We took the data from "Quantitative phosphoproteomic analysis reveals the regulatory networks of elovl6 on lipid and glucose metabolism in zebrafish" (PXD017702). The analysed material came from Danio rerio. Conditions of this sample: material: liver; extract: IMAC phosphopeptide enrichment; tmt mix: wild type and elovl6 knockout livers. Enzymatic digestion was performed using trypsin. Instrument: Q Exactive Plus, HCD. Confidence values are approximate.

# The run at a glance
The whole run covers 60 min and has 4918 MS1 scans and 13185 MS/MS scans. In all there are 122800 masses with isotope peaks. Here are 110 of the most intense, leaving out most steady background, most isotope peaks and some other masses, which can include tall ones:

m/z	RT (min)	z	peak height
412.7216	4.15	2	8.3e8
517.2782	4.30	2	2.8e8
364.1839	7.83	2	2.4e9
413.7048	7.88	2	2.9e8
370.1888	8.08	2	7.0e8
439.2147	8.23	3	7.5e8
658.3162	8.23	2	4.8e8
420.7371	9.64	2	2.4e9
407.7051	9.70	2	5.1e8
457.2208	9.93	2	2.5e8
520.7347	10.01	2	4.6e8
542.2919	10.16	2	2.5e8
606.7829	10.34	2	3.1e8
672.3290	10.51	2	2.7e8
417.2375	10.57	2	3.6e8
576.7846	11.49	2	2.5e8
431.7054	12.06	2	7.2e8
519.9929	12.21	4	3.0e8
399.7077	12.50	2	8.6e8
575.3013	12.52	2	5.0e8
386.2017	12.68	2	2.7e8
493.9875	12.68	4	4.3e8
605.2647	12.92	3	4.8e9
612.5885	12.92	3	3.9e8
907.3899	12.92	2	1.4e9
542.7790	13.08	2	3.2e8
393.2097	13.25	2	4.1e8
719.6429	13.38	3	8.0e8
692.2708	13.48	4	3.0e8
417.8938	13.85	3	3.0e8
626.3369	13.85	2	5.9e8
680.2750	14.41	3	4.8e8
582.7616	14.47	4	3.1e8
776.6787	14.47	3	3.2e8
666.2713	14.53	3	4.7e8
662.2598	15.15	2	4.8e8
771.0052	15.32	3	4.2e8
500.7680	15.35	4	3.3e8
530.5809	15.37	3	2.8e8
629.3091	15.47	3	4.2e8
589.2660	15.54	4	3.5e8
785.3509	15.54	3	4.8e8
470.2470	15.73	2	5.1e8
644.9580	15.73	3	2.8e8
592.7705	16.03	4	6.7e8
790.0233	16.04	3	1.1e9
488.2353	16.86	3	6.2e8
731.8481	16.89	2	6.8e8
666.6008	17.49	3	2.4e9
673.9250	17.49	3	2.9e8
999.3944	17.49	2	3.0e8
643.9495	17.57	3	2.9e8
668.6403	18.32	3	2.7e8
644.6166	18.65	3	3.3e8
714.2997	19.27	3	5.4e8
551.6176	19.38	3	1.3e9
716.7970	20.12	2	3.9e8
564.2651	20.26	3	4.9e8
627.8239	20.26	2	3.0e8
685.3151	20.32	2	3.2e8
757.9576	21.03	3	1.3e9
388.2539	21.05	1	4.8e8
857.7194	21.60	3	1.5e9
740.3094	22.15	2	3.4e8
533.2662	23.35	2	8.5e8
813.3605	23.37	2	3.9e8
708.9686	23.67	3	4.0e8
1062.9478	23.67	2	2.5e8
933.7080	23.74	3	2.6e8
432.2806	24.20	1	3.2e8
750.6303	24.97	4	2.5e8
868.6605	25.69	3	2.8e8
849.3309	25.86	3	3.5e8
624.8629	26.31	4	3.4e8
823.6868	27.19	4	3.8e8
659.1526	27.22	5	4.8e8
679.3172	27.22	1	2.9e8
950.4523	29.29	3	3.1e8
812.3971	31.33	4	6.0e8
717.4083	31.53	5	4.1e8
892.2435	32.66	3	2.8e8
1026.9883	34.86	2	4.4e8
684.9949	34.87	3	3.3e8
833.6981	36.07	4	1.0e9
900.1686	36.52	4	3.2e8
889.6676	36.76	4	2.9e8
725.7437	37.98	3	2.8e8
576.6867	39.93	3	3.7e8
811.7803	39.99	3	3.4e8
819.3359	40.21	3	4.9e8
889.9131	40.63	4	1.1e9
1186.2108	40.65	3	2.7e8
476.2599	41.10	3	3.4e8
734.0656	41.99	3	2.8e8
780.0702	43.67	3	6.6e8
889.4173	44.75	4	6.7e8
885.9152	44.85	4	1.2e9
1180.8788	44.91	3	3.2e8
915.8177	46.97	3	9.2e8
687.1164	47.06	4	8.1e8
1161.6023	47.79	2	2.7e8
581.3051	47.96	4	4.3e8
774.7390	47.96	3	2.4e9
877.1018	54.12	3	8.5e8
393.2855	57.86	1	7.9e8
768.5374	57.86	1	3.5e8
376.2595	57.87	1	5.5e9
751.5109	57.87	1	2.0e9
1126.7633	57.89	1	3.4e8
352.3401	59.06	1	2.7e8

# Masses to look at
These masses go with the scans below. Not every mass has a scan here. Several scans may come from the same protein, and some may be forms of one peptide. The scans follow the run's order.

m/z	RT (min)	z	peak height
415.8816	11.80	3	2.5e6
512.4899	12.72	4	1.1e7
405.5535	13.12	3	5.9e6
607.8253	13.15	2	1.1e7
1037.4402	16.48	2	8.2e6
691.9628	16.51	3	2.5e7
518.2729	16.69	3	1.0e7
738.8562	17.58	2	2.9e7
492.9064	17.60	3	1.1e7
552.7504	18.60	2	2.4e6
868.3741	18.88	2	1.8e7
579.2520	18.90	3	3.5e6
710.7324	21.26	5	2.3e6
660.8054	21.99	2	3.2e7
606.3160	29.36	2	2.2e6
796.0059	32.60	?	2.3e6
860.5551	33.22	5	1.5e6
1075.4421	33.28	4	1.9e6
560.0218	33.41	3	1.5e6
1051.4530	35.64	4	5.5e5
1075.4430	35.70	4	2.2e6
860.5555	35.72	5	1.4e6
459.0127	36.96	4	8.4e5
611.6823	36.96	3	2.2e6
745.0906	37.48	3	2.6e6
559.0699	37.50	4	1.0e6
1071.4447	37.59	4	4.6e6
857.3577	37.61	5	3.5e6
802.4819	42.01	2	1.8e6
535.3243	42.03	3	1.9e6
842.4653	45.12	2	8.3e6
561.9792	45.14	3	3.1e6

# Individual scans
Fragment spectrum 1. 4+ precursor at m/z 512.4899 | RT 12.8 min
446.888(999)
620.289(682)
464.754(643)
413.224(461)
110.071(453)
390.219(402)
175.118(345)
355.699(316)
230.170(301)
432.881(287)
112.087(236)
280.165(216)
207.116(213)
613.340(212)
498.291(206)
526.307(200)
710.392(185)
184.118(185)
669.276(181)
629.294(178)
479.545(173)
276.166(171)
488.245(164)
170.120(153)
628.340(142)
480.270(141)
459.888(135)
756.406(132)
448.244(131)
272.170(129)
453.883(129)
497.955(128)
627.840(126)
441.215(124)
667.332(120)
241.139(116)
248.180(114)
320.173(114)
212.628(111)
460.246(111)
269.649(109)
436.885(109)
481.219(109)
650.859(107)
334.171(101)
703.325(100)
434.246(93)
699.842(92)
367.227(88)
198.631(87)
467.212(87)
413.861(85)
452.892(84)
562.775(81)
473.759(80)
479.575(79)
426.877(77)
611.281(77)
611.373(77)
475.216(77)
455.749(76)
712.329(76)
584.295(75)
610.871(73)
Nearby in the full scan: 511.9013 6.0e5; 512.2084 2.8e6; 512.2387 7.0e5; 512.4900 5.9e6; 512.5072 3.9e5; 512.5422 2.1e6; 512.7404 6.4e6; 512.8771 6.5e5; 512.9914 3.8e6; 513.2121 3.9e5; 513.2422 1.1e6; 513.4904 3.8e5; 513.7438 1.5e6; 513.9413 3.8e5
Matched peaks: 175.118: y1 | 276.166: y2 | 413.224: y3 | 207.116: y3 2+ | 526.307: y4 | 613.340: y5 | 710.392: y6 | 355.699: y6 2+ | 367.227: b1 | 184.118: b1 2+ | 212.628: b2 2+ | 241.139: b3 2+ | 269.649: b4 2+ | 667.332: b5 | 334.171: b5 2+ | 669.276: b10 2+ | 562.775: b9-H3PO4 2+ | 620.289: b10-H3PO4 2+ | 712.329: b12-H3PO4 2+ | 110.071: imm. H | 112.087: imm. R-NH3 | 230.170: whole tag
Candidates: {"[TMT6plex]-HGGGEMTRS[Phospho]DPSLHTR": "moderate", "[TMT6plex]-HGGGEMT[Phospho]RSDPSLHTR": "very weak"}
Source protein: Tuberin isoform X2 (tsc2, A0AC58JCF9)

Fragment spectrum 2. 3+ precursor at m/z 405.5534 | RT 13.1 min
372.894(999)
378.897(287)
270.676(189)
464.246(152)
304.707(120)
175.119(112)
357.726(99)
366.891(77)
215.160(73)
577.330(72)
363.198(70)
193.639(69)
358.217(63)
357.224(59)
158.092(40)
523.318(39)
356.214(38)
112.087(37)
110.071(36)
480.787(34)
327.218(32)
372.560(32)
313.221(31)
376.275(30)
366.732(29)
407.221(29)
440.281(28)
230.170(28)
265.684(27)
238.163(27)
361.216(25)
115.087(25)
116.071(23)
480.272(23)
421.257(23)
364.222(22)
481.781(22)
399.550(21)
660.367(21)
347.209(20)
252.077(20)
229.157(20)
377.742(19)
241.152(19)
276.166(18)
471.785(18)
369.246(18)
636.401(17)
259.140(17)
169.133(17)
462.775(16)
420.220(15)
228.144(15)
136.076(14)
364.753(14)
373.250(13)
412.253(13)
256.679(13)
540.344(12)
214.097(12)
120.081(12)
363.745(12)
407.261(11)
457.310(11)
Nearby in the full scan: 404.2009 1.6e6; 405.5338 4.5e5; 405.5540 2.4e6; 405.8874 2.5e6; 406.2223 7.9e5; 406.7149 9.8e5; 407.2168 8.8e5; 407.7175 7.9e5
Matched peaks: 175.119: y1 | 276.166: y2 | 363.198: y3 | 464.246: y4 | 577.330: y5 | 193.639: b1 2+ | 457.310: b2 | 229.157: b2 2+ | 158.092: y1-NH3 | 259.140: y2-NH3 | 660.367: y6-H3PO4 | 440.281: b2-NH3 | 540.344: b3-H3PO4 | 270.676: b3-H3PO4 2+ | 327.218: b4-H3PO4 2+ | 377.742: b5-H3PO4 2+ | 421.257: b6-H3PO4 2+ | 471.785: b7-H3PO4 2+ | 372.894: precursor-H3PO4 3+ | 399.550: precursor-H2O 3+ | 112.087: imm. R-NH3 | 230.170: whole tag
Candidates: {"[TMT6plex]-RAT[Phospho]ITSTR": "very strong"}
Source protein: Diacylglycerol O-acyltransferase 1b isoform X1 (dgat1b, A0AC58HG58)

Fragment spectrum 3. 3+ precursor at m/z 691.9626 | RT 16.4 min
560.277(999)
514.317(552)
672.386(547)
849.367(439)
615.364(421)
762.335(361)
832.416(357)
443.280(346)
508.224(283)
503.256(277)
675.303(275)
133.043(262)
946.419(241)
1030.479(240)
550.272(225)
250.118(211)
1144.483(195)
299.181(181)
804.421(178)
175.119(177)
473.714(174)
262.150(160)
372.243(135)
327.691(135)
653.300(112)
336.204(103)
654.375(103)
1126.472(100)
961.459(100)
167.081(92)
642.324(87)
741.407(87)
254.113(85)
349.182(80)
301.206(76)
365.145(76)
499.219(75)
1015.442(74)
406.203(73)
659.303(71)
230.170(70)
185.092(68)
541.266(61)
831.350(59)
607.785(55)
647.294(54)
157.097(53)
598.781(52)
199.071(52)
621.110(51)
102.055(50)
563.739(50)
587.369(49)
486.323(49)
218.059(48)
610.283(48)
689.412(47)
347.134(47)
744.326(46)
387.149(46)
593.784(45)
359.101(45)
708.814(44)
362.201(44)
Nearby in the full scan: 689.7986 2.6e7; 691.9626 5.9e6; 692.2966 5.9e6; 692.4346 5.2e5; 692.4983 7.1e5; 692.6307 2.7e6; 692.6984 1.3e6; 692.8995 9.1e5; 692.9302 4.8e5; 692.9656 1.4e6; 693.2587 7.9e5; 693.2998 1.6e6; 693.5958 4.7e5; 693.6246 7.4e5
Matched peaks: 175.119: y1 | 262.150: y2 | 349.182: y3 | 406.203: y4 | 503.256: y5 | 560.277: y6 | 675.303: y7 | 762.335: y8 | 849.367: y9 | 946.419: y10 | 473.714: y10 2+ | 301.206: b1 | 372.243: b2 | 443.280: b3 | 514.317: b4 | 615.364: b5 | 672.386: b6 | 832.416: b7 | 961.459: b8 | 744.326: y8-H2O | 831.350: y9-H2O | 1015.442: y11-H3PO4 | 508.224: y11-H3PO4 2+ | 1144.483: y12-H3PO4 | 654.375: b6-H2O | 1030.479: b9-H3PO4 | 486.323: a4 | 587.369: a5 | 804.421: a7 | 659.303: precursor-H3PO4 3+ | 157.097: PS-CO internal | 167.081: PS-H2O internal | 185.092: PS internal | 218.059: GC[Carbamidomethyl] internal | 387.149: PSSD internal | 102.055: imm. E | 133.043: imm. C(cam) | 230.170: whole tag
Candidates: {"[TMT6plex]-AAAATGC[Carbamidomethyl]ES[Phospho]PSSDGPGSSR": "very strong"}
Source protein: Ras GTPase-activating protein 1 (rasa1a, F1R3X3)

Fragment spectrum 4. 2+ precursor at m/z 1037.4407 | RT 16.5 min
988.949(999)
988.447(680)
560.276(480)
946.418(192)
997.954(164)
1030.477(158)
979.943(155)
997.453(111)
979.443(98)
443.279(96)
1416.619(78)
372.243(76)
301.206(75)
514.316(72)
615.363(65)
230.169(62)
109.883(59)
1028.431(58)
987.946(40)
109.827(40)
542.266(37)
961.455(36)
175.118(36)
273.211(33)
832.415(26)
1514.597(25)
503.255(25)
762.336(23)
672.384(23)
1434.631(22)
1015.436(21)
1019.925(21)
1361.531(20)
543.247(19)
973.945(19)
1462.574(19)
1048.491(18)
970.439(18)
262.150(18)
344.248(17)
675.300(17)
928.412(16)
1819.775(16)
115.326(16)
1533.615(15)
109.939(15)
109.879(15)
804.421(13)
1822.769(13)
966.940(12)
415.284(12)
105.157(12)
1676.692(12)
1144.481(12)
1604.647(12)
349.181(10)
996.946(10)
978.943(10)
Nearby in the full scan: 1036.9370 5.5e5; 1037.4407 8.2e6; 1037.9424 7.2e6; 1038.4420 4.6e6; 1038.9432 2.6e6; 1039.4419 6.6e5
The same neutral mass as scan 3, at another charge and at about the same time. Shared peaks include scan 3's y1, y2, y3, y5, y6, y7, y8 and y10.
Matched peaks: 175.118: y1 | 262.150: y2 | 349.181: y3 | 503.255: y5 | 560.276: y6 | 675.300: y7 | 762.336: y8 | 946.418: y10 | 301.206: b1 | 372.243: b2 | 443.279: b3 | 514.316: b4 | 615.363: b5 | 672.384: b6 | 832.415: b7 | 961.455: b8 | 1514.597: b13 | 542.266: y6-H2O | 543.247: y6-NH3 | 928.412: y10-H2O | 1015.436: y11-H3PO4 | 1144.481: y12-H3PO4 | 1361.531: y14-H3PO4 | 1462.574: y15-H3PO4 | 1533.615: y16-H3PO4 | 1604.647: y17-H3PO4 | 1030.477: b9-H3PO4 | 1416.619: b13-H3PO4 | 273.211: a1 | 344.248: a2 | 415.284: a3 | 804.421: a7 | 988.447: precursor-H3PO4 2+ | 1028.431: precursor-H2O 2+ | 230.169: whole tag | 988.949: precursor-H3PO4 2+ iso1
Candidates: {"[TMT6plex]-AAAATGC[Carbamidomethyl]ES[Phospho]PSSDGPGSSR": "strong"}
Source protein: Ras GTPase-activating protein 1 (rasa1a, F1R3X3)

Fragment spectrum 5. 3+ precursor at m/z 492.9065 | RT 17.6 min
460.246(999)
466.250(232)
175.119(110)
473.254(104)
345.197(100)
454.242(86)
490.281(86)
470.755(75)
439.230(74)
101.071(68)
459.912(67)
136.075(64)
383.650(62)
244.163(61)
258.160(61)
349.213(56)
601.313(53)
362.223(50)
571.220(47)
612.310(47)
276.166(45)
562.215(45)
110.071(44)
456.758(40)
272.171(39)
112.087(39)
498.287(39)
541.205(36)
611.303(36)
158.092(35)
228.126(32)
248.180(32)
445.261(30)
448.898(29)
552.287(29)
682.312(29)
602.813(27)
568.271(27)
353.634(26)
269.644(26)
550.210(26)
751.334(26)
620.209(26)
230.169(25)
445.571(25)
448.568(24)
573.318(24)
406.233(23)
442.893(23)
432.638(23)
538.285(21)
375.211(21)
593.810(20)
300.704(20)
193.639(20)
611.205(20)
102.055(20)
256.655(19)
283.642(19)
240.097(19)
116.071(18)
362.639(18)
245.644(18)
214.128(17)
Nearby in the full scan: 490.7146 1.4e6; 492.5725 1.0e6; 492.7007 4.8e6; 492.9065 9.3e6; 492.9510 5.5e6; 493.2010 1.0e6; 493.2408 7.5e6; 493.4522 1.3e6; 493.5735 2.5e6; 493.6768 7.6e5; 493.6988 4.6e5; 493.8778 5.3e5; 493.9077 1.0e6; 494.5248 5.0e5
Matched peaks: 175.119: y1 | 276.166: y2 | 439.230: y3 | 568.271: y4 | 682.312: y5 | 193.639: b1 2+ | 258.160: b2 2+ | 158.092: y1-NH3 | 751.334: y6-H3PO4 | 498.287: b2-NH3 | 349.213: b4-H3PO4 2+ | 406.233: b5-H3PO4 2+ | 470.755: b6-H3PO4 2+ | 552.287: b7-H3PO4 2+ | 602.813: b8-H3PO4 2+ | 460.246: precursor-H3PO4 3+ | 102.055: imm. E | 112.087: imm. R-NH3 | 136.075: imm. Y | 230.169: whole tag
Candidates: {"[TMT6plex]-RELS[Phospho]NEYTR": "very strong"}
Source protein: SH3 domain and tetratricopeptide repeat-containing protein 1 (sh3tc1, F1QHY2)

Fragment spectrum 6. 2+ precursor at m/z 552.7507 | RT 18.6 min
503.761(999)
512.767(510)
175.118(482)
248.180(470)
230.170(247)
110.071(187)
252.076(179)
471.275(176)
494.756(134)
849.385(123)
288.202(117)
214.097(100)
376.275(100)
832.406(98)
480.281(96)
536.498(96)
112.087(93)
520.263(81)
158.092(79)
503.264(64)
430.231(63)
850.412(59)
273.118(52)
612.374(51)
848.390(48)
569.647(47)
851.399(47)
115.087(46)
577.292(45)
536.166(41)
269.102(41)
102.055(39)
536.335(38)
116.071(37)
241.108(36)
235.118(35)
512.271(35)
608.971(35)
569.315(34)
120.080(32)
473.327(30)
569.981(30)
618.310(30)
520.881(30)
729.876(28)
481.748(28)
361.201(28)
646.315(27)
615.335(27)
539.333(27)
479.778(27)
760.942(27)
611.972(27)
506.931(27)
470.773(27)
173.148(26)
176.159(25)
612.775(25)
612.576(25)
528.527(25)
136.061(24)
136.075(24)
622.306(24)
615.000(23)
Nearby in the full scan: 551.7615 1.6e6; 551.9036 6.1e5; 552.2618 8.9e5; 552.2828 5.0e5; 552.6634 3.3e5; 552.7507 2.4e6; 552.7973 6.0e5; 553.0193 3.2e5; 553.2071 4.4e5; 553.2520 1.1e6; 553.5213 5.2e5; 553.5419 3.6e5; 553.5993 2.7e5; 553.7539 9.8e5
Matched peaks: none made
Candidates: no confident match

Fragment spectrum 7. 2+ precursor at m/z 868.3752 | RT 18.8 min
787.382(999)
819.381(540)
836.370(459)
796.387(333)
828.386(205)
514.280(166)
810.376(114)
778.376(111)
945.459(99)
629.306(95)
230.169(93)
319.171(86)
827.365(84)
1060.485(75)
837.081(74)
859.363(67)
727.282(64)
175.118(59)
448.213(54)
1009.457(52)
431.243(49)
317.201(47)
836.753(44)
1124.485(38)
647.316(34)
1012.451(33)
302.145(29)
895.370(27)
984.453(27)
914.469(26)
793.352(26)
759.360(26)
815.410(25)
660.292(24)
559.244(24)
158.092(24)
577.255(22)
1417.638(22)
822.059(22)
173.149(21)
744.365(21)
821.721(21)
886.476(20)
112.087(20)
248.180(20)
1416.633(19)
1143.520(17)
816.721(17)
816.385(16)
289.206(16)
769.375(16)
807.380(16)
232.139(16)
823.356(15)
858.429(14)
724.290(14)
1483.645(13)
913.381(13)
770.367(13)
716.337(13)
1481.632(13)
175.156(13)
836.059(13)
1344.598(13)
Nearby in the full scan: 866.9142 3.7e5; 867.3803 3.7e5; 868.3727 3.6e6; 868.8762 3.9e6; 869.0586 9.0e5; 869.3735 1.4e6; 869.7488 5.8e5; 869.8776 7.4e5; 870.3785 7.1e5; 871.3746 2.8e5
Matched peaks: 175.118: y1 | 232.139: y2 | 319.171: y3 | 448.213: y4 | 577.255: y5 | 724.290: y6 | 823.356: y7 | 1009.457: y9 | 1124.485: y10 | 317.201: b1 | 431.243: b2 | 727.282: b4 | 913.381: b6 | 1012.451: b7 | 158.092: y1-NH3 | 302.145: y3-NH3 | 559.244: y5-H2O | 660.292: y6-CH4SO | 759.360: y7-CH4SO | 858.429: y8-CH4SO | 945.459: y9-CH4SO | 1060.485: y10-CH4SO | 514.280: b3-H3PO4 | 629.306: b4-H3PO4 | 716.337: b5-H3PO4 | 815.410: b6-H3PO4 | 895.370: b6-H2O | 914.469: b7-H3PO4 | 289.206: a1 | 984.453: a7 | 819.381: precursor-H3PO4 2+ | 836.370: precursor-CH4SO 2+ | 859.363: precursor-H2O 2+ | 112.087: imm. R-NH3 | 230.169: whole tag
Candidates: {"[TMT6plex]-SNT[Phospho]DSVVM[Oxidation]EESGR": "very strong"}
Source protein: Tuberin isoform X2 (tsc2, A0AC58JCF9)

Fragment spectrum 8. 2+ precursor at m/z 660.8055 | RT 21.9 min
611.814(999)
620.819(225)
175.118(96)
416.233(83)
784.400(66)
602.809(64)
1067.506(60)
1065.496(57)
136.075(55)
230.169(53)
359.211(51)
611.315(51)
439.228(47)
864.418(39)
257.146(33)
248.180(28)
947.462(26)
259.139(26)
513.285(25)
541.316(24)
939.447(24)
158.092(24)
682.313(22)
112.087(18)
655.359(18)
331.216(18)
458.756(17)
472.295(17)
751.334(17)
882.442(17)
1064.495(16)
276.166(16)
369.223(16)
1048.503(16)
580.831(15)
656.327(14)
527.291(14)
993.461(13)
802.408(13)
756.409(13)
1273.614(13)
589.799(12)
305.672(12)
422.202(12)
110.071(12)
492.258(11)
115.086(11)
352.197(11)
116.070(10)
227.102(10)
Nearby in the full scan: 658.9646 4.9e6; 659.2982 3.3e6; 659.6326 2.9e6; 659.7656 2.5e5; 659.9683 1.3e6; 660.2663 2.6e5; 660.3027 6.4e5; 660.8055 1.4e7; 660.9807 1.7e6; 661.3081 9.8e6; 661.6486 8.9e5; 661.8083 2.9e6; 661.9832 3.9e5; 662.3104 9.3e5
Relative to scan 5, the neutral mass is about 156.10 Da lighter. Shared peaks include that scan's y1, y2, y3 and y5.
Matched peaks: 175.118: y1 | 276.166: y2 | 439.228: y3 | 682.313: y5 | 359.211: b1 | 472.295: b2 | 158.092: y1-NH3 | 259.139: y2-NH3 | 422.202: y3-NH3 | 751.334: y6-H3PO4 | 864.418: y7-H3PO4 | 541.316: b3-H3PO4 | 655.359: b4-H3PO4 | 784.400: b5-H3PO4 | 947.462: b6-H3PO4 | 1048.503: b7-H3PO4 | 331.216: a1 | 611.814: precursor-H3PO4 2+ | 112.087: imm. R-NH3 | 136.075: imm. Y | 230.169: whole tag
Candidates: {"[TMT6plex]-ELS[Phospho]NEYTR": "very strong"}
Source protein: SH3 domain and tetratricopeptide repeat-containing protein 1 (sh3tc1, F1QHY2)

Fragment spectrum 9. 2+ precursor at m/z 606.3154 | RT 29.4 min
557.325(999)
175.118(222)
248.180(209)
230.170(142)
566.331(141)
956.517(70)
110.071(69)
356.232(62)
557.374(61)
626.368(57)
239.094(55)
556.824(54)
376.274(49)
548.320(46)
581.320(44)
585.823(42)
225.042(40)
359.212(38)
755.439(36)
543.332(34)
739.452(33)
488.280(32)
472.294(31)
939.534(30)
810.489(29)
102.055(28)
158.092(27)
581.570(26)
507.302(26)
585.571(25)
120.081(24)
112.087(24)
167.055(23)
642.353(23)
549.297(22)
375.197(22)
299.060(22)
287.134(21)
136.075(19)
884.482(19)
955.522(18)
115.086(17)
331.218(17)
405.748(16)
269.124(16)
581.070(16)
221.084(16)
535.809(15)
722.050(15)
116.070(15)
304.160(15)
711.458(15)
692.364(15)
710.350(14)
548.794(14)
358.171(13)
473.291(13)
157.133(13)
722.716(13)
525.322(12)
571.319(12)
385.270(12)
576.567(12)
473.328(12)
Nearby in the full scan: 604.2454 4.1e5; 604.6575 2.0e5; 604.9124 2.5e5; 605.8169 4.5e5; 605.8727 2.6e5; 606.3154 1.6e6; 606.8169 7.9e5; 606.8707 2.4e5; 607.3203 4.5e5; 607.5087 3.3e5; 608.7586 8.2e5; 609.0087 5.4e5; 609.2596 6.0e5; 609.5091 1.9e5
Matched peaks: 175.118: y1 | 304.160: y2 | 375.197: y3 | 488.280: y4 | 359.212: b1 | 472.294: b2 | 543.332: b3 | 158.092: y1-NH3 | 287.134: y2-NH3 | 358.171: y3-NH3 | 571.319: y5-H3PO4 | 642.353: y6-H3PO4 | 755.439: y7-H3PO4 | 525.322: b3-H2O | 626.368: b4-H3PO4 | 739.452: b5-H3PO4 | 810.489: b6-H3PO4 | 939.534: b7-H3PO4 | 331.218: a1 | 557.325: precursor-H3PO4 2+ | 102.055: imm. E | 112.087: imm. R-NH3 | 230.170: whole tag
Candidates: {"[TMT6plex]-ELAT[Phospho]IAER": "very strong"}
Source protein: Fructose-bisphosphate aldolase B (aldob, Q8JH71)

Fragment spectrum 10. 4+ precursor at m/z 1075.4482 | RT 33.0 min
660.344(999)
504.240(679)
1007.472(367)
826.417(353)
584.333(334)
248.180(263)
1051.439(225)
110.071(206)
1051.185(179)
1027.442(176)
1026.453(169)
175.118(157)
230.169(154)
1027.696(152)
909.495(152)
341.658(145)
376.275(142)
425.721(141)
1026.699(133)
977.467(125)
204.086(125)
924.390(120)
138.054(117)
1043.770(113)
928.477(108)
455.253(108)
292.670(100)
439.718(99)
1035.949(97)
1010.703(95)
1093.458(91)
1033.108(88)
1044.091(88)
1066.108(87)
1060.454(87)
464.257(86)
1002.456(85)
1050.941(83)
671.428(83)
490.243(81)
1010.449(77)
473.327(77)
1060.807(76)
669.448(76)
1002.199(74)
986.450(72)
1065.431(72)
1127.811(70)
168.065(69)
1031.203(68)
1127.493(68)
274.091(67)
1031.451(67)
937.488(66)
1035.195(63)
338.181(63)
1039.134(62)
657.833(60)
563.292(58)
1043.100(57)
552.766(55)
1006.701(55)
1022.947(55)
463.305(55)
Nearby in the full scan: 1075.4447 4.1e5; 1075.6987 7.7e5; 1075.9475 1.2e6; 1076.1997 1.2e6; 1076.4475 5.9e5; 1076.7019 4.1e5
Matched peaks: 175.118: y1 | 338.181: y2 | 563.292: y4 | 660.344: y5 | 924.390: y7 | 341.658: b3 2+ | 439.718: b5 2+ | 1007.472: b6 | 504.240: b6 2+ | 552.766: b7 2+ | 657.833: b9 2+ | 826.417: y7-H3PO4 | 584.333: b3-H3PO4 | 292.670: b3-H3PO4 2+ | 909.495: b6-H3PO4 | 455.253: b6-H3PO4 2+ | 1050.941: precursor-H3PO4 4+ | 110.071: imm. H | 230.169: whole tag | 1051.185: precursor-H3PO4 4+ iso1 | 1051.439: precursor-H3PO4 4+ iso2
Candidates: {"[TMT6plex]-ERS[Phospho]PVEPPLM[Oxidation]EEEQHEEMGYQHGYS[Phospho]PS[Phospho]PPQYR": "moderate"}
Source protein: Elongin-A (eloa, Q803L4), if the peptide is right

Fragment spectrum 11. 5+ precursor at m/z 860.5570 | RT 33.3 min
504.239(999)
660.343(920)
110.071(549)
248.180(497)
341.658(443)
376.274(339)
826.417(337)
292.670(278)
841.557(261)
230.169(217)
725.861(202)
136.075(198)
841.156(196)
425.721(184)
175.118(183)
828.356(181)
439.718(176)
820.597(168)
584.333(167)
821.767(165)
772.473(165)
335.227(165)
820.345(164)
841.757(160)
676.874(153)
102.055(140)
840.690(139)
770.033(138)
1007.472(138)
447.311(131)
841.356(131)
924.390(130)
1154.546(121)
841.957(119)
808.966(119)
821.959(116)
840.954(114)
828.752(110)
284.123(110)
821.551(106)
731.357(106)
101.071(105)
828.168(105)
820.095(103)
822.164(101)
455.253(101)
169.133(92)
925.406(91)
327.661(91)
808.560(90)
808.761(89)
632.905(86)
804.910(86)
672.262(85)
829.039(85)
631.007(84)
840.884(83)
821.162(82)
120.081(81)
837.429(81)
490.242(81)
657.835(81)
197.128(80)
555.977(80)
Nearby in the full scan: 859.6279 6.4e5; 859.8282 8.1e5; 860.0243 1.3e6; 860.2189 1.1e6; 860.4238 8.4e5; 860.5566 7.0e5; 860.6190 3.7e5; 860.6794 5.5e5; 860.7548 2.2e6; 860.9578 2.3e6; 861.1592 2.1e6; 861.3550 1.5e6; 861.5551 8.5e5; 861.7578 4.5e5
Matched peaks: 175.118: y1 | 660.343: y5 | 924.390: y7 | 341.658: b3 2+ | 439.718: b5 2+ | 1007.472: b6 | 504.239: b6 2+ | 657.835: b9 2+ | 731.357: b10 2+ | 826.417: y7-H3PO4 | 584.333: b3-H3PO4 | 292.670: b3-H3PO4 2+ | 455.253: b6-H3PO4 2+ | 840.954: precursor-H3PO4 5+ | 169.133: PV-CO internal | 197.128: PV internal | 101.071: imm. Q | 102.055: imm. E | 110.071: imm. H | 136.075: imm. Y | 230.169: whole tag | 841.156: precursor-H3PO4 5+ iso1 | 841.356: precursor-H3PO4 5+ iso2 | 841.557: precursor-H3PO4 5+ iso3
Candidates: {"[TMT6plex]-ERS[Phospho]PVEPPLM[Oxidation]EEEQHEEMGYQHGYS[Phospho]PS[Phospho]PPQYR": "moderate", "[TMT6plex]-ERS[Phospho]PVEPPLM[Oxidation]EEEQHEEMGYQHGY[Phospho]SPS[Phospho]PPQYR": "very weak"}
Source protein: Elongin-A (eloa, Q803L4), if the peptide is right

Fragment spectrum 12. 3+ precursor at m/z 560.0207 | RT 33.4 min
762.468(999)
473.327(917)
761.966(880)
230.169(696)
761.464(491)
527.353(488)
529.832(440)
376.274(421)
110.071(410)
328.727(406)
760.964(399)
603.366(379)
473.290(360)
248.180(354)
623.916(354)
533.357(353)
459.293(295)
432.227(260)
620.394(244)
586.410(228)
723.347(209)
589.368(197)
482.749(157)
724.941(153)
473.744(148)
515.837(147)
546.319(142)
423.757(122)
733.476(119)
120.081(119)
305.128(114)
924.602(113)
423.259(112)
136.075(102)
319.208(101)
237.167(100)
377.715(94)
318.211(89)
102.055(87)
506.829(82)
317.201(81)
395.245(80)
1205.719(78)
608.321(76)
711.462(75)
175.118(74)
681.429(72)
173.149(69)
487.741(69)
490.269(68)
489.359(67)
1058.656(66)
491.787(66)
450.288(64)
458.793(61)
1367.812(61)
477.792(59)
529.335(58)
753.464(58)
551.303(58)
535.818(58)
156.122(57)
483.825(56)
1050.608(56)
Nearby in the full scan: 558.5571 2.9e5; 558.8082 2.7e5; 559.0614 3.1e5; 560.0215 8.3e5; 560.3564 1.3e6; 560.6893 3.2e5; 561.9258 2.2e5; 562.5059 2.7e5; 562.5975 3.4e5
Matched peaks: 376.274: y1 | 473.327: y2 | 237.167: y2 2+ | 620.394: y3 | 733.476: y4 | 623.916: y7 2+ | 681.429: y8 2+ | 317.201: b1 | 432.227: b2 | 395.245: b3 2+ | 423.757: b4 2+ | 473.290: b5 2+ | 1058.656: b6 | 529.832: b6 2+ | 1205.719: b7 | 603.366: b7 2+ | 120.081: imm. F | 230.169: whole tag
Candidates: {"[TMT6plex]-SDK[TMT6plex]GVLFPK[TMT6plex]": "very strong"}
Source protein: Fructose-bisphosphate aldolase B (aldob, Q8JH71)

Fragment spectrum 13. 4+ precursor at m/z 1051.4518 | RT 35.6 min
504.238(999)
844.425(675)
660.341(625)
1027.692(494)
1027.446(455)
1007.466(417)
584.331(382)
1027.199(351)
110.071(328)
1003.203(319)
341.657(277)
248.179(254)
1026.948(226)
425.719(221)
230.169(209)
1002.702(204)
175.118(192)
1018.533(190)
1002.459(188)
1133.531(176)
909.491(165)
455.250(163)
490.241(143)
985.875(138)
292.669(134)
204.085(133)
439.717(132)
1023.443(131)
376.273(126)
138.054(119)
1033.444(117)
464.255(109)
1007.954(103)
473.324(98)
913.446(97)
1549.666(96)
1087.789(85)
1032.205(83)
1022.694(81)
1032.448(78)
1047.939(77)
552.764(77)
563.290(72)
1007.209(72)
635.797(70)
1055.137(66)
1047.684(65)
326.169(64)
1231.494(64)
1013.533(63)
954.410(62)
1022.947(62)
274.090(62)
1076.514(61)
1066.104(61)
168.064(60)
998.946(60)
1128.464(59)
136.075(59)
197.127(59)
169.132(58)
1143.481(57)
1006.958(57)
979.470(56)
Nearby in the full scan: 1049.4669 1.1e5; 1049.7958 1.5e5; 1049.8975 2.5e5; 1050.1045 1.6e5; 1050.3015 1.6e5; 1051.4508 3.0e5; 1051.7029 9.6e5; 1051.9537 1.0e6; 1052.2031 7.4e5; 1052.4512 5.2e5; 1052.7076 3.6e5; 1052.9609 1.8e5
Matched peaks: 175.118: y1 | 563.290: y4 | 660.341: y5 | 844.425: y7 | 1231.494: y10 | 1066.104: y26 3+ | 341.657: b3 2+ | 439.717: b5 2+ | 1007.466: b6 | 504.238: b6 2+ | 552.764: b7 2+ | 913.446: y8-H3PO4 | 1076.514: y9-H3PO4 | 1133.531: y10-H3PO4 | 635.797: y11-H3PO4 2+ | 1549.666: y26-H3PO4 2+ | 584.331: b3-H3PO4 | 292.669: b3-H3PO4 2+ | 909.491: b6-H3PO4 | 455.250: b6-H3PO4 2+ | 979.470: a6 | 1026.948: precursor-H3PO4 4+ | 169.132: PV-CO internal | 197.127: PV internal | 326.169: PVE internal | 110.071: imm. H | 136.075: imm. Y | 230.169: whole tag | 1027.199: precursor-H3PO4 4+ iso1 | 1027.446: precursor-H3PO4 4+ iso2 | 1027.692: precursor-H3PO4 4+ iso3
Candidates: {"[TMT6plex]-ERS[Phospho]PVEPPLMEEEQHEEMGYQHGYS[Phospho]PSPPQYR": "strong"}
Source protein: Elongin-A (eloa, Q803L4)

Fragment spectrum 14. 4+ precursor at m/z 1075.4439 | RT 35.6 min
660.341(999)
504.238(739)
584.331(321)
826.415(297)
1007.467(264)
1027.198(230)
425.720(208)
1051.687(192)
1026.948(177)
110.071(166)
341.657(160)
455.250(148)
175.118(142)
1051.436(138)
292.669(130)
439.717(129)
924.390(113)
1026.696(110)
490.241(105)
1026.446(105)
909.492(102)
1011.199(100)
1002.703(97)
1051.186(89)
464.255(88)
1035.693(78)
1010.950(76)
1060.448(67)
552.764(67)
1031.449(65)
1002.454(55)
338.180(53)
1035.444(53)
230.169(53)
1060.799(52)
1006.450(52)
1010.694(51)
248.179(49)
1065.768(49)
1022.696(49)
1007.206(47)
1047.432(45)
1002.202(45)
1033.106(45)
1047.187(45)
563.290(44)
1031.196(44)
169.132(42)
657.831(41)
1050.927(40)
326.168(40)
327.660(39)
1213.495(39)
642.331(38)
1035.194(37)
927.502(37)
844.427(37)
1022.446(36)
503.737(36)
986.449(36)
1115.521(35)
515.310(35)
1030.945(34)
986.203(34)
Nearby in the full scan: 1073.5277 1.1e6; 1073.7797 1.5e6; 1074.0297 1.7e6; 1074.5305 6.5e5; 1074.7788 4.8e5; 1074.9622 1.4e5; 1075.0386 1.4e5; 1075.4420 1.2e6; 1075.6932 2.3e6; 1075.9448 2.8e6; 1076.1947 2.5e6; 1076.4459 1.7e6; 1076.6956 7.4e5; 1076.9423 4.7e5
Relative to scan 13, this peptide measures about 95.97 Da heavier. Recurring here: scan 13's b3 2+, b5 2+, b6, b6 2+, b7 2+, y1, y4 and y5.
Matched peaks: 175.118: y1 | 338.180: y2 | 563.290: y4 | 660.341: y5 | 924.390: y7 | 515.310: b2 | 341.657: b3 2+ | 439.717: b5 2+ | 1007.467: b6 | 504.238: b6 2+ | 552.764: b7 2+ | 657.831: b9 2+ | 826.415: y7-H3PO4 | 1213.495: y10-H3PO4 | 584.331: b3-H3PO4 | 292.669: b3-H3PO4 2+ | 909.492: b6-H3PO4 | 455.250: b6-H3PO4 2+ | 326.168: PVE internal | 110.071: imm. H | 230.169: whole tag
Candidates: {"[TMT6plex]-ERS[Phospho]PVEPPLMEEEQHEEM[Oxidation]GYQHGYS[Phospho]PS[Phospho]PPQYR": "strong"}
Source protein: Elongin-A (eloa, Q803L4)

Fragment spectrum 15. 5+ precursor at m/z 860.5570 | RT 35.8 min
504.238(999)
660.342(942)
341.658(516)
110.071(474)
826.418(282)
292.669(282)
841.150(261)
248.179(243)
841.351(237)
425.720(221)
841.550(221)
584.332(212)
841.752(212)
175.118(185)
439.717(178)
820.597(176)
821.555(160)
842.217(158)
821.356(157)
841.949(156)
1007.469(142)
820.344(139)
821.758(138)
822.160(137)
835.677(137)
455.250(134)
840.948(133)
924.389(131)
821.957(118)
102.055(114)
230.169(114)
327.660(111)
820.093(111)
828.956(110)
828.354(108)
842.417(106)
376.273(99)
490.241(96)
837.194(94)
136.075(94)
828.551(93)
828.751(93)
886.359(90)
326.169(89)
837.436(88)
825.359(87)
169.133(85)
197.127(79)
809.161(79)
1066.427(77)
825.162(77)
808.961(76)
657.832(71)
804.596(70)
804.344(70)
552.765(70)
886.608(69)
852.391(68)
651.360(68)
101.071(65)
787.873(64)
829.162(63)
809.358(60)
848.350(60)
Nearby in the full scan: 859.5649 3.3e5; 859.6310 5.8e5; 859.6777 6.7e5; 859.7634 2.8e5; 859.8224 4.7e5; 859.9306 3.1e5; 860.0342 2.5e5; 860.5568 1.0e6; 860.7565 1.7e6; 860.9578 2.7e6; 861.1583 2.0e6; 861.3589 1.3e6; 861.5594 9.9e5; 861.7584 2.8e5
The same neutral mass as scan 14, at another charge and at about the same time. The peaks in common include scan 14's b5 2+, b6, b6 2+, b7 2+, b9 2+, y1, y5 and y7.
Matched peaks: 175.118: y1 | 660.342: y5 | 924.389: y7 | 341.658: b3 2+ | 439.717: b5 2+ | 1007.469: b6 | 504.238: b6 2+ | 552.765: b7 2+ | 657.832: b9 2+ | 787.873: b11 2+ | 852.391: b12 2+ | 826.418: y7-H3PO4 | 584.332: b3-H3PO4 | 292.669: b3-H3PO4 2+ | 455.250: b6-H3PO4 2+ | 840.948: precursor-H3PO4 5+ | 169.133: PV-CO internal | 197.127: PV internal | 326.169: PVE internal | 101.071: imm. Q | 102.055: imm. E | 110.071: imm. H | 136.075: imm. Y | 230.169: whole tag | 841.150: precursor-H3PO4 5+ iso1 | 841.351: precursor-H3PO4 5+ iso2 | 841.550: precursor-H3PO4 5+ iso3
Candidates: {"[TMT6plex]-ERS[Phospho]PVEPPLMEEEQHEEM[Oxidation]GYQHGYS[Phospho]PS[Phospho]PPQYR": "moderate", "[TMT6plex]-ERS[Phospho]PVEPPLMEEEQHEEM[Oxidation]GYQHGY[Phospho]SPS[Phospho]PPQYR": "very weak"}
Source protein: Elongin-A (eloa, Q803L4)

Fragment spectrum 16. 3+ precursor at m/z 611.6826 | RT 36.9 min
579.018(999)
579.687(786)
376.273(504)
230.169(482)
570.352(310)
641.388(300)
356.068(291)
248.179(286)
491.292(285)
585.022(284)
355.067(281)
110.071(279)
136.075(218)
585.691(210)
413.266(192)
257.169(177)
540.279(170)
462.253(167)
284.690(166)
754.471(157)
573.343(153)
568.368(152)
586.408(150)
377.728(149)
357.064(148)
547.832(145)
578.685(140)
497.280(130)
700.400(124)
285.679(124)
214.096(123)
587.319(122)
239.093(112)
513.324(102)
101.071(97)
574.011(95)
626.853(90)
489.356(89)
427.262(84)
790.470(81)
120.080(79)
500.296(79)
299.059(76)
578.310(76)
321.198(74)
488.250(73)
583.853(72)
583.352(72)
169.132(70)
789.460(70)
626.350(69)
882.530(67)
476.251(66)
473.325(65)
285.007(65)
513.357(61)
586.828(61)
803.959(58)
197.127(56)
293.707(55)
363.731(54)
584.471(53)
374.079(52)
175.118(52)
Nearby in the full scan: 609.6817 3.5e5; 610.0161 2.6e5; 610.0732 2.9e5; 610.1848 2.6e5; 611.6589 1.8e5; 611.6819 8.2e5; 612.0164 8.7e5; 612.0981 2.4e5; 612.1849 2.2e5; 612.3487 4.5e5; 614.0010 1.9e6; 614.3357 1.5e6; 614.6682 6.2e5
Matched peaks: 376.273: y1 | 257.169: y2 2+ | 570.352: y3 | 285.679: y3 2+ | 641.388: y4 | 321.198: y4 2+ | 754.471: y5 | 882.530: y6 | 476.251: b5 2+ | 540.279: b6 2+ | 568.368: b3-H3PO4 | 284.690: b3-H3PO4 2+ | 377.728: b4-H3PO4 2+ | 427.262: b5-H3PO4 2+ | 491.292: b6-H3PO4 2+ | 547.832: b7-H3PO4 2+ | 583.352: b8-H3PO4 2+ | 579.018: precursor-H3PO4 3+ | 101.071: imm. Q | 110.071: imm. H | 230.169: whole tag | 583.853: b8-H3PO4 2+ iso1
Candidates: {"[TMT6plex]-RLS[Phospho]WVQLAGHK[TMT6plex]": "very strong"}
Source protein: Kinase (itpka, F1QC01)

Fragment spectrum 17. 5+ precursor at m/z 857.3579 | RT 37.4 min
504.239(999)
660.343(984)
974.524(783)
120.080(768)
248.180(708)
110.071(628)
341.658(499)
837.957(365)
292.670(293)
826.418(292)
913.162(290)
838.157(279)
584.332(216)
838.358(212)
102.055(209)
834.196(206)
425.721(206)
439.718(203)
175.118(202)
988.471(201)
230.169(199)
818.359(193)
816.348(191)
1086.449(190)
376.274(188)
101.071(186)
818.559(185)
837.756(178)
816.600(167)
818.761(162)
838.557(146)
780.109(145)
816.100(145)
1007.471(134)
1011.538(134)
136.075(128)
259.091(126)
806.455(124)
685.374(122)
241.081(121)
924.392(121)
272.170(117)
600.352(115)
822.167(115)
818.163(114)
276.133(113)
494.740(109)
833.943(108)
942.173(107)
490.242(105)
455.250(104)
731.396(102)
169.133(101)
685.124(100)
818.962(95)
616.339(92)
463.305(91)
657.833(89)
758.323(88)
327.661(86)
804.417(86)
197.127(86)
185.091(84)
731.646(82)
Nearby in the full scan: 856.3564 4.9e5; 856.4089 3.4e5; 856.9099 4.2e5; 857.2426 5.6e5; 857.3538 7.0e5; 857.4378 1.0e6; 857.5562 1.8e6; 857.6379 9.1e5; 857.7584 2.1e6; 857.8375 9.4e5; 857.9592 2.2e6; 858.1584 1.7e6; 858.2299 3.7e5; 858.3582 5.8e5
Matched peaks: 175.118: y1 | 660.343: y5 | 924.392: y7 | 341.658: b3 2+ | 439.718: b5 2+ | 1007.471: b6 | 504.239: b6 2+ | 657.833: b9 2+ | 826.418: y7-H3PO4 | 584.332: b3-H3PO4 | 292.670: b3-H3PO4 2+ | 455.250: b6-H3PO4 2+ | 837.756: precursor-H3PO4 5+ | 101.071: imm. Q | 102.055: imm. E | 110.071: imm. H | 136.075: imm. Y | 230.169: whole tag | 837.957: precursor-H3PO4 5+ iso1 | 838.157: precursor-H3PO4 5+ iso2 | 838.358: precursor-H3PO4 5+ iso3
Candidates: {"[TMT6plex]-ERS[Phospho]PVEPPLMEEEQHEEMGYQHGYS[Phospho]PS[Phospho]PPQYR": "weak", "[TMT6plex]-ERS[Phospho]PVEPPLMEEEQHEEMGYQHGY[Phospho]SPS[Phospho]PPQYR": "very weak"}
Source protein: Elongin-A (eloa, Q803L4), if the peptide is right

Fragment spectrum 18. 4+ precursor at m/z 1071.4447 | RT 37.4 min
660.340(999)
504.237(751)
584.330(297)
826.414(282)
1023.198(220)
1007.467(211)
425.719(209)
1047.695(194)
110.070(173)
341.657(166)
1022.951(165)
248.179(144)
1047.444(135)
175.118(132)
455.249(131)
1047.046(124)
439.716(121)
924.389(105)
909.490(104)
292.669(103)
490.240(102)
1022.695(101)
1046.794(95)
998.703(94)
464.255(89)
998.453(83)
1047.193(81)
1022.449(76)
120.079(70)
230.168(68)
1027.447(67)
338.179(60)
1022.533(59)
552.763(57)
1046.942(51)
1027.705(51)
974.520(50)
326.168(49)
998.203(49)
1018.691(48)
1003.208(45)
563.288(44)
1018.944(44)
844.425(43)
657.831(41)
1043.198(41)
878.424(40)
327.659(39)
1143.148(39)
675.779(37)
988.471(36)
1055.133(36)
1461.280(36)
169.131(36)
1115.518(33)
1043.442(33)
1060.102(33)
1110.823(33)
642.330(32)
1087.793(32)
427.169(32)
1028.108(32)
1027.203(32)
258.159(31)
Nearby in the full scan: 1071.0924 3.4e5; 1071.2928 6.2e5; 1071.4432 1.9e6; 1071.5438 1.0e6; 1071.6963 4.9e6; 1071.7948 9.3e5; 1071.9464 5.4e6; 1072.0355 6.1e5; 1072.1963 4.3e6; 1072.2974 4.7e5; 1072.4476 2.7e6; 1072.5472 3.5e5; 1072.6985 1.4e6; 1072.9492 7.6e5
Relative to scan 13, this peptide measures about 79.97 Da heavier. The peaks in common include that scan's b3 2+, b5 2+, b6, b6 2+, b7 2+, y1, y4 and y5. Moved by the same mass: that scan's y7 to 924.389.
Matched peaks: 175.118: y1 | 338.179: y2 | 563.288: y4 | 660.340: y5 | 924.389: y7 | 258.159: b2 2+ | 341.657: b3 2+ | 878.424: b5 | 439.716: b5 2+ | 1007.467: b6 | 504.237: b6 2+ | 552.763: b7 2+ | 657.831: b9 2+ | 826.414: y7-H3PO4 | 675.779: y11-H3PO4 2+ | 584.330: b3-H3PO4 | 292.669: b3-H3PO4 2+ | 909.490: b6-H3PO4 | 455.249: b6-H3PO4 2+ | 1046.942: precursor-H3PO4 4+ | 326.168: PVE internal | 110.070: imm. H | 230.168: whole tag | 1047.193: precursor-H3PO4 4+ iso1 | 1047.444: precursor-H3PO4 4+ iso2 | 1047.695: precursor-H3PO4 4+ iso3
Candidates: {"[TMT6plex]-ERS[Phospho]PVEPPLMEEEQHEEMGYQHGYS[Phospho]PS[Phospho]PPQYR": "moderate", "[TMT6plex]-ERS[Phospho]PVEPPLMEEEQHEEMGYQHGY[Phospho]SPS[Phospho]PPQYR": "very weak"}
Source protein: Elongin-A (eloa, Q803L4)

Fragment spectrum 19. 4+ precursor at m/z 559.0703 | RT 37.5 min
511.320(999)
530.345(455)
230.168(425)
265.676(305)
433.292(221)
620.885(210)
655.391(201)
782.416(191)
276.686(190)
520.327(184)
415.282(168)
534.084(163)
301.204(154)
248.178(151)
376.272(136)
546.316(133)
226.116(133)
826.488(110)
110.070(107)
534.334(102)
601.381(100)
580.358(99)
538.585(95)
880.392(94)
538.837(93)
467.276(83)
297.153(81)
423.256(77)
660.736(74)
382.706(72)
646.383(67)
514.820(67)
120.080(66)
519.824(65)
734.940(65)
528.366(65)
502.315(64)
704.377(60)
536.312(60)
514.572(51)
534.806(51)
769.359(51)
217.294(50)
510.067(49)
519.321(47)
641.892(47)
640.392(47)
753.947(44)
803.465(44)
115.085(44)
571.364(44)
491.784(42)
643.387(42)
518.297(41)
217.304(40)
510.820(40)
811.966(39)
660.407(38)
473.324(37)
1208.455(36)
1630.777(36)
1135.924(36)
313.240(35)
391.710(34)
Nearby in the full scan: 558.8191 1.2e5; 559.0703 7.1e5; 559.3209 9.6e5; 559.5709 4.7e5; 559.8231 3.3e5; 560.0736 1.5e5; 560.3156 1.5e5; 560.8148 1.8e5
Matched peaks: 376.272: y1 | 433.292: y2 | 530.345: y3 | 265.676: y3 2+ | 601.381: y4 | 826.488: y6 | 620.885: y8 2+ | 734.940: y10 2+ | 301.204: b1 | 880.392: b6 | 704.377: b9 2+ | 415.282: y2-H2O | 467.276: b3-H3PO4 | 580.358: b4-H3PO4 | 782.416: b6-H3PO4 | 655.391: b9-H3PO4 2+ | 803.465: b12-H3PO4 2+ | 226.116: APG internal | 297.153: PQA internal | 528.366: LGK[TMT6plex] internal | 640.392: GK[TMT6plex]PQ internal | 643.387: DLGK[TMT6plex] internal | 230.168: whole tag
Candidates: {"[TMT6plex]-APS[Phospho]LSDLGK[TMT6plex]PQAPGK[TMT6plex]": "strong", "[TMT6plex]-APSLS[Phospho]DLGK[TMT6plex]PQAPGK[TMT6plex]": "very weak"}
Source protein: Zinc finger protein 609b isoform X1 (znf609b, A0AB32TZM6)

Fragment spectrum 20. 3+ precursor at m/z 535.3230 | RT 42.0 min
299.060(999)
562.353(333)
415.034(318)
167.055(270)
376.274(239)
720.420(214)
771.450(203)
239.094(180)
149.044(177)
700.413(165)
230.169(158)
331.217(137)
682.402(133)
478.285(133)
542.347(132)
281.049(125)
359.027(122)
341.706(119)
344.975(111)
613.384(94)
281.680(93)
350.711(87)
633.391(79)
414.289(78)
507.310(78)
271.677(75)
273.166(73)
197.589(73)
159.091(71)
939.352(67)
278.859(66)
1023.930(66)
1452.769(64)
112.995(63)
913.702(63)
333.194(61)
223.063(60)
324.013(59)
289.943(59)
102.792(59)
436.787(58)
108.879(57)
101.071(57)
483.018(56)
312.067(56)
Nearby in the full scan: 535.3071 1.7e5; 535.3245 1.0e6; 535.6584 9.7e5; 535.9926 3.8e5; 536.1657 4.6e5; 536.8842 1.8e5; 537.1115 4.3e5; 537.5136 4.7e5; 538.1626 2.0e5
Matched peaks: 376.274: y1 | 562.353: y2 | 281.680: y2 2+ | 633.391: y3 | 720.420: y4 | 414.289: b2 | 542.347: b3 | 613.384: b4 | 700.413: b5 | 771.450: b6 | 273.166: y2-NH3 2+ | 682.402: b5-H2O | 101.071: imm. Q | 159.091: imm. W | 230.169: whole tag
Candidates: {"[TMT6plex]-ALQASALSAWK[TMT6plex]": "very strong"}
Source protein: Fructose-bisphosphate aldolase B (aldob, Q8JH71)

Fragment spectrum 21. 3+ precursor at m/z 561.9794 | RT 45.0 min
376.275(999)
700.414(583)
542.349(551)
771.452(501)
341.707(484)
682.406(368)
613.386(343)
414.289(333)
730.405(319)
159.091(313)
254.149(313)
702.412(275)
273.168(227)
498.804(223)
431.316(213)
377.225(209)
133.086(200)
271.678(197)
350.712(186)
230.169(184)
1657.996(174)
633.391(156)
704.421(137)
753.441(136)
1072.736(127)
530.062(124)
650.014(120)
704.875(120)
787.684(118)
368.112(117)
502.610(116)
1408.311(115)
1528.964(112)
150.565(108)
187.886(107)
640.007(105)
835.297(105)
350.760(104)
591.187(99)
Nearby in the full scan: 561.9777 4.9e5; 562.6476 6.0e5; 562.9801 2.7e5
Compared with scan 20, the neutral mass is about 79.97 Da heavier. Recurring here: that scan's b2, b3, b4, b5, b6, y1 and y3.
Matched peaks: 376.275: y1 | 633.391: y3 | 414.289: b2 | 542.349: b3 | 613.386: b4 | 700.414: b5 | 771.452: b6 | 273.168: y2-NH3 2+ | 702.412: y4-H3PO4 | 682.406: b5-H2O | 753.441: b6-H2O | 159.091: imm. W | 230.169: whole tag
Candidates: {"[TMT6plex]-ALQASALS[Phospho]AWK[TMT6plex]": "very strong"}
Source protein: Fructose-bisphosphate aldolase B (aldob, Q8JH71)

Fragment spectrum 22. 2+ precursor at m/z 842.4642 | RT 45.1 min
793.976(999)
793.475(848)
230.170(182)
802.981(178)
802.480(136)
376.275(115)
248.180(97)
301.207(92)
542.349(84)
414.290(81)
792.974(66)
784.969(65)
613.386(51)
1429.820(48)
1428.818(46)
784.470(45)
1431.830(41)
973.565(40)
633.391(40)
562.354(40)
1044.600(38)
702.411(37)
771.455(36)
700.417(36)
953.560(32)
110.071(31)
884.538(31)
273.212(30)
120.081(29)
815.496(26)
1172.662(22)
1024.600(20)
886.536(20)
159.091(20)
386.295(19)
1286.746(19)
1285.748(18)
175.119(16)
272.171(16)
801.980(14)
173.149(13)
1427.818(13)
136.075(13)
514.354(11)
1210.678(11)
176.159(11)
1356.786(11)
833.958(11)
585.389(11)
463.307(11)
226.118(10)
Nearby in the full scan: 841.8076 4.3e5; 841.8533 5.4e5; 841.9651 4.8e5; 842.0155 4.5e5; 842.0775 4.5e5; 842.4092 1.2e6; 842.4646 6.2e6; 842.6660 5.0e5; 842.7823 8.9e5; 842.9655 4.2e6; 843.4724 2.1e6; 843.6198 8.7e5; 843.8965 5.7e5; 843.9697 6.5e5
The same neutral mass as scan 21, in a different charge state and at about the same time. The peaks in common include that scan's b2, b3, b4, b5, b6, y1 and y3.
Matched peaks: 376.275: y1 | 562.354: y2 | 633.391: y3 | 301.207: b1 | 414.290: b2 | 542.349: b3 | 613.386: b4 | 700.417: b5 | 771.455: b6 | 884.538: b7 | 702.411: y4-H3PO4 | 815.496: y5-H3PO4 | 886.536: y6-H3PO4 | 973.565: y7-H3PO4 | 1044.600: y8-H3PO4 | 1172.662: y9-H3PO4 | 1285.748: y10-H3PO4 | 953.560: b8-H3PO4 | 1024.600: b9-H3PO4 | 1210.678: b10-H3PO4 | 273.212: a1 | 386.295: a2 | 514.354: a3 | 585.389: a4 | 793.475: precursor-H3PO4 2+ | 159.091: imm. W | 230.170: whole tag | 793.976: precursor-H3PO4 2+ iso1 | 1286.746: y10-H3PO4 iso1
Candidates: {"[TMT6plex]-ALQASALS[Phospho]AWK[TMT6plex]": "very strong"}
Source protein: Fructose-bisphosphate aldolase B (aldob, Q8JH71)

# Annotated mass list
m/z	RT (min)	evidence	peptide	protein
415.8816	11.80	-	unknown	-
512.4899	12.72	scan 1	[TMT6plex]-HGGGEMTRS[Phospho]DPSLHTR (site uncertain)	tsc2
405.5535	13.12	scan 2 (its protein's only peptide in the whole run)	[TMT6plex]-RAT[Phospho]ITSTR	dgat1b (rests on one peptide)
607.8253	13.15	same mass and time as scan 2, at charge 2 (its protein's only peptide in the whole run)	[TMT6plex]-RAT[Phospho]ITSTR	dgat1b (rests on one peptide)
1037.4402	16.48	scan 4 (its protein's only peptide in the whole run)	[TMT6plex]-AAAATGC[Carbamidomethyl]ES[Phospho]PSSDGPGSSR	rasa1a (rests on one peptide)
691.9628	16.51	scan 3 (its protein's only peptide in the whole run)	[TMT6plex]-AAAATGC[Carbamidomethyl]ES[Phospho]PSSDGPGSSR	rasa1a (rests on one peptide)
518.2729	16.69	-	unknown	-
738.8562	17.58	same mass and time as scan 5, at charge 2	[TMT6plex]-RELS[Phospho]NEYTR	sh3tc1
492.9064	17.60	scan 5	[TMT6plex]-RELS[Phospho]NEYTR	sh3tc1
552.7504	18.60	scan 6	unknown	-
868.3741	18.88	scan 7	[TMT6plex]-SNT[Phospho]DSVVM[Oxidation]EESGR	tsc2
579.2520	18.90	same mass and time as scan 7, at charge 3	[TMT6plex]-SNT[Phospho]DSVVM[Oxidation]EESGR	tsc2
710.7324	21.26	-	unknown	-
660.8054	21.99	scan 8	[TMT6plex]-ELS[Phospho]NEYTR	sh3tc1
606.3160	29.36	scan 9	[TMT6plex]-ELAT[Phospho]IAER	aldob
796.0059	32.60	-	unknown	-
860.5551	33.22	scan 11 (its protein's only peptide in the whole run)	[TMT6plex]-ERS[Phospho]PVEPPLM[Oxidation]EEEQHEEMGYQHGYS[Phospho]PS[Phospho]PPQYR (uncertain)	eloa, if the peptide is right (rests on one peptide)
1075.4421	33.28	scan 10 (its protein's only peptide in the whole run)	[TMT6plex]-ERS[Phospho]PVEPPLM[Oxidation]EEEQHEEMGYQHGYS[Phospho]PS[Phospho]PPQYR (uncertain)	eloa, if the peptide is right (rests on one peptide)
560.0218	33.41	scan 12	[TMT6plex]-SDK[TMT6plex]GVLFPK[TMT6plex]	aldob
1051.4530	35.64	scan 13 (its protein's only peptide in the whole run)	[TMT6plex]-ERS[Phospho]PVEPPLMEEEQHEEMGYQHGYS[Phospho]PSPPQYR	eloa (rests on one peptide)
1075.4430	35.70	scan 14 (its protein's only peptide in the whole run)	[TMT6plex]-ERS[Phospho]PVEPPLMEEEQHEEM[Oxidation]GYQHGYS[Phospho]PS[Phospho]PPQYR	eloa (rests on one peptide)
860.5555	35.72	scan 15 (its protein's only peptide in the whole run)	[TMT6plex]-ERS[Phospho]PVEPPLMEEEQHEEM[Oxidation]GYQHGYS[Phospho]PS[Phospho]PPQYR (site uncertain)	eloa (rests on one peptide)
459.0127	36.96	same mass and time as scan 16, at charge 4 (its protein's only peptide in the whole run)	[TMT6plex]-RLS[Phospho]WVQLAGHK[TMT6plex]	itpka (rests on one peptide)
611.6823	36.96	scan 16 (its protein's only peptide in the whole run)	[TMT6plex]-RLS[Phospho]WVQLAGHK[TMT6plex]	itpka (rests on one peptide)
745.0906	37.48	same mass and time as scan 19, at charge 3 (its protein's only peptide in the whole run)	[TMT6plex]-APS[Phospho]LSDLGK[TMT6plex]PQAPGK[TMT6plex] (site uncertain)	znf609b (rests on one peptide)
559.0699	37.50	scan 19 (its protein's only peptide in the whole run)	[TMT6plex]-APS[Phospho]LSDLGK[TMT6plex]PQAPGK[TMT6plex] (site uncertain)	znf609b (rests on one peptide)
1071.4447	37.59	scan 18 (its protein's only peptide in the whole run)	[TMT6plex]-ERS[Phospho]PVEPPLMEEEQHEEMGYQHGYS[Phospho]PS[Phospho]PPQYR (site uncertain)	eloa (rests on one peptide)
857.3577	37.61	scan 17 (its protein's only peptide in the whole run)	[TMT6plex]-ERS[Phospho]PVEPPLMEEEQHEEMGYQHGYS[Phospho]PS[Phospho]PPQYR (only a guess)	eloa, if the peptide is right (rests on one peptide)
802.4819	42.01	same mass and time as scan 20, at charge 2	[TMT6plex]-ALQASALSAWK[TMT6plex]	aldob
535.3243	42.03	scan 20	[TMT6plex]-ALQASALSAWK[TMT6plex]	aldob
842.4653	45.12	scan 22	[TMT6plex]-ALQASALS[Phospho]AWK[TMT6plex]	aldob
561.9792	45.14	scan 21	[TMT6plex]-ALQASALS[Phospho]AWK[TMT6plex]	aldob

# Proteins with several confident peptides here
- Scans 1 and 7: 2 peptides of Tuberin isoform X2 (tsc2, A0AC58JCF9). These scans cover residues 1087-1102 and 1278-1290 of its 1818 residues.
- Scans 5 and 8: 2 peptides of SH3 domain and tetratricopeptide repeat-containing protein 1 (sh3tc1, F1QHY2). These scans cover residues 28-36 of its 1322 residues.
- Scans 9, 12, 20, 21 and 22: 3 peptides of Fructose-bisphosphate aldolase B (aldob, Q8JH71). These scans cover residues 15-22, 88-96 and 305-315 of its 364 residues.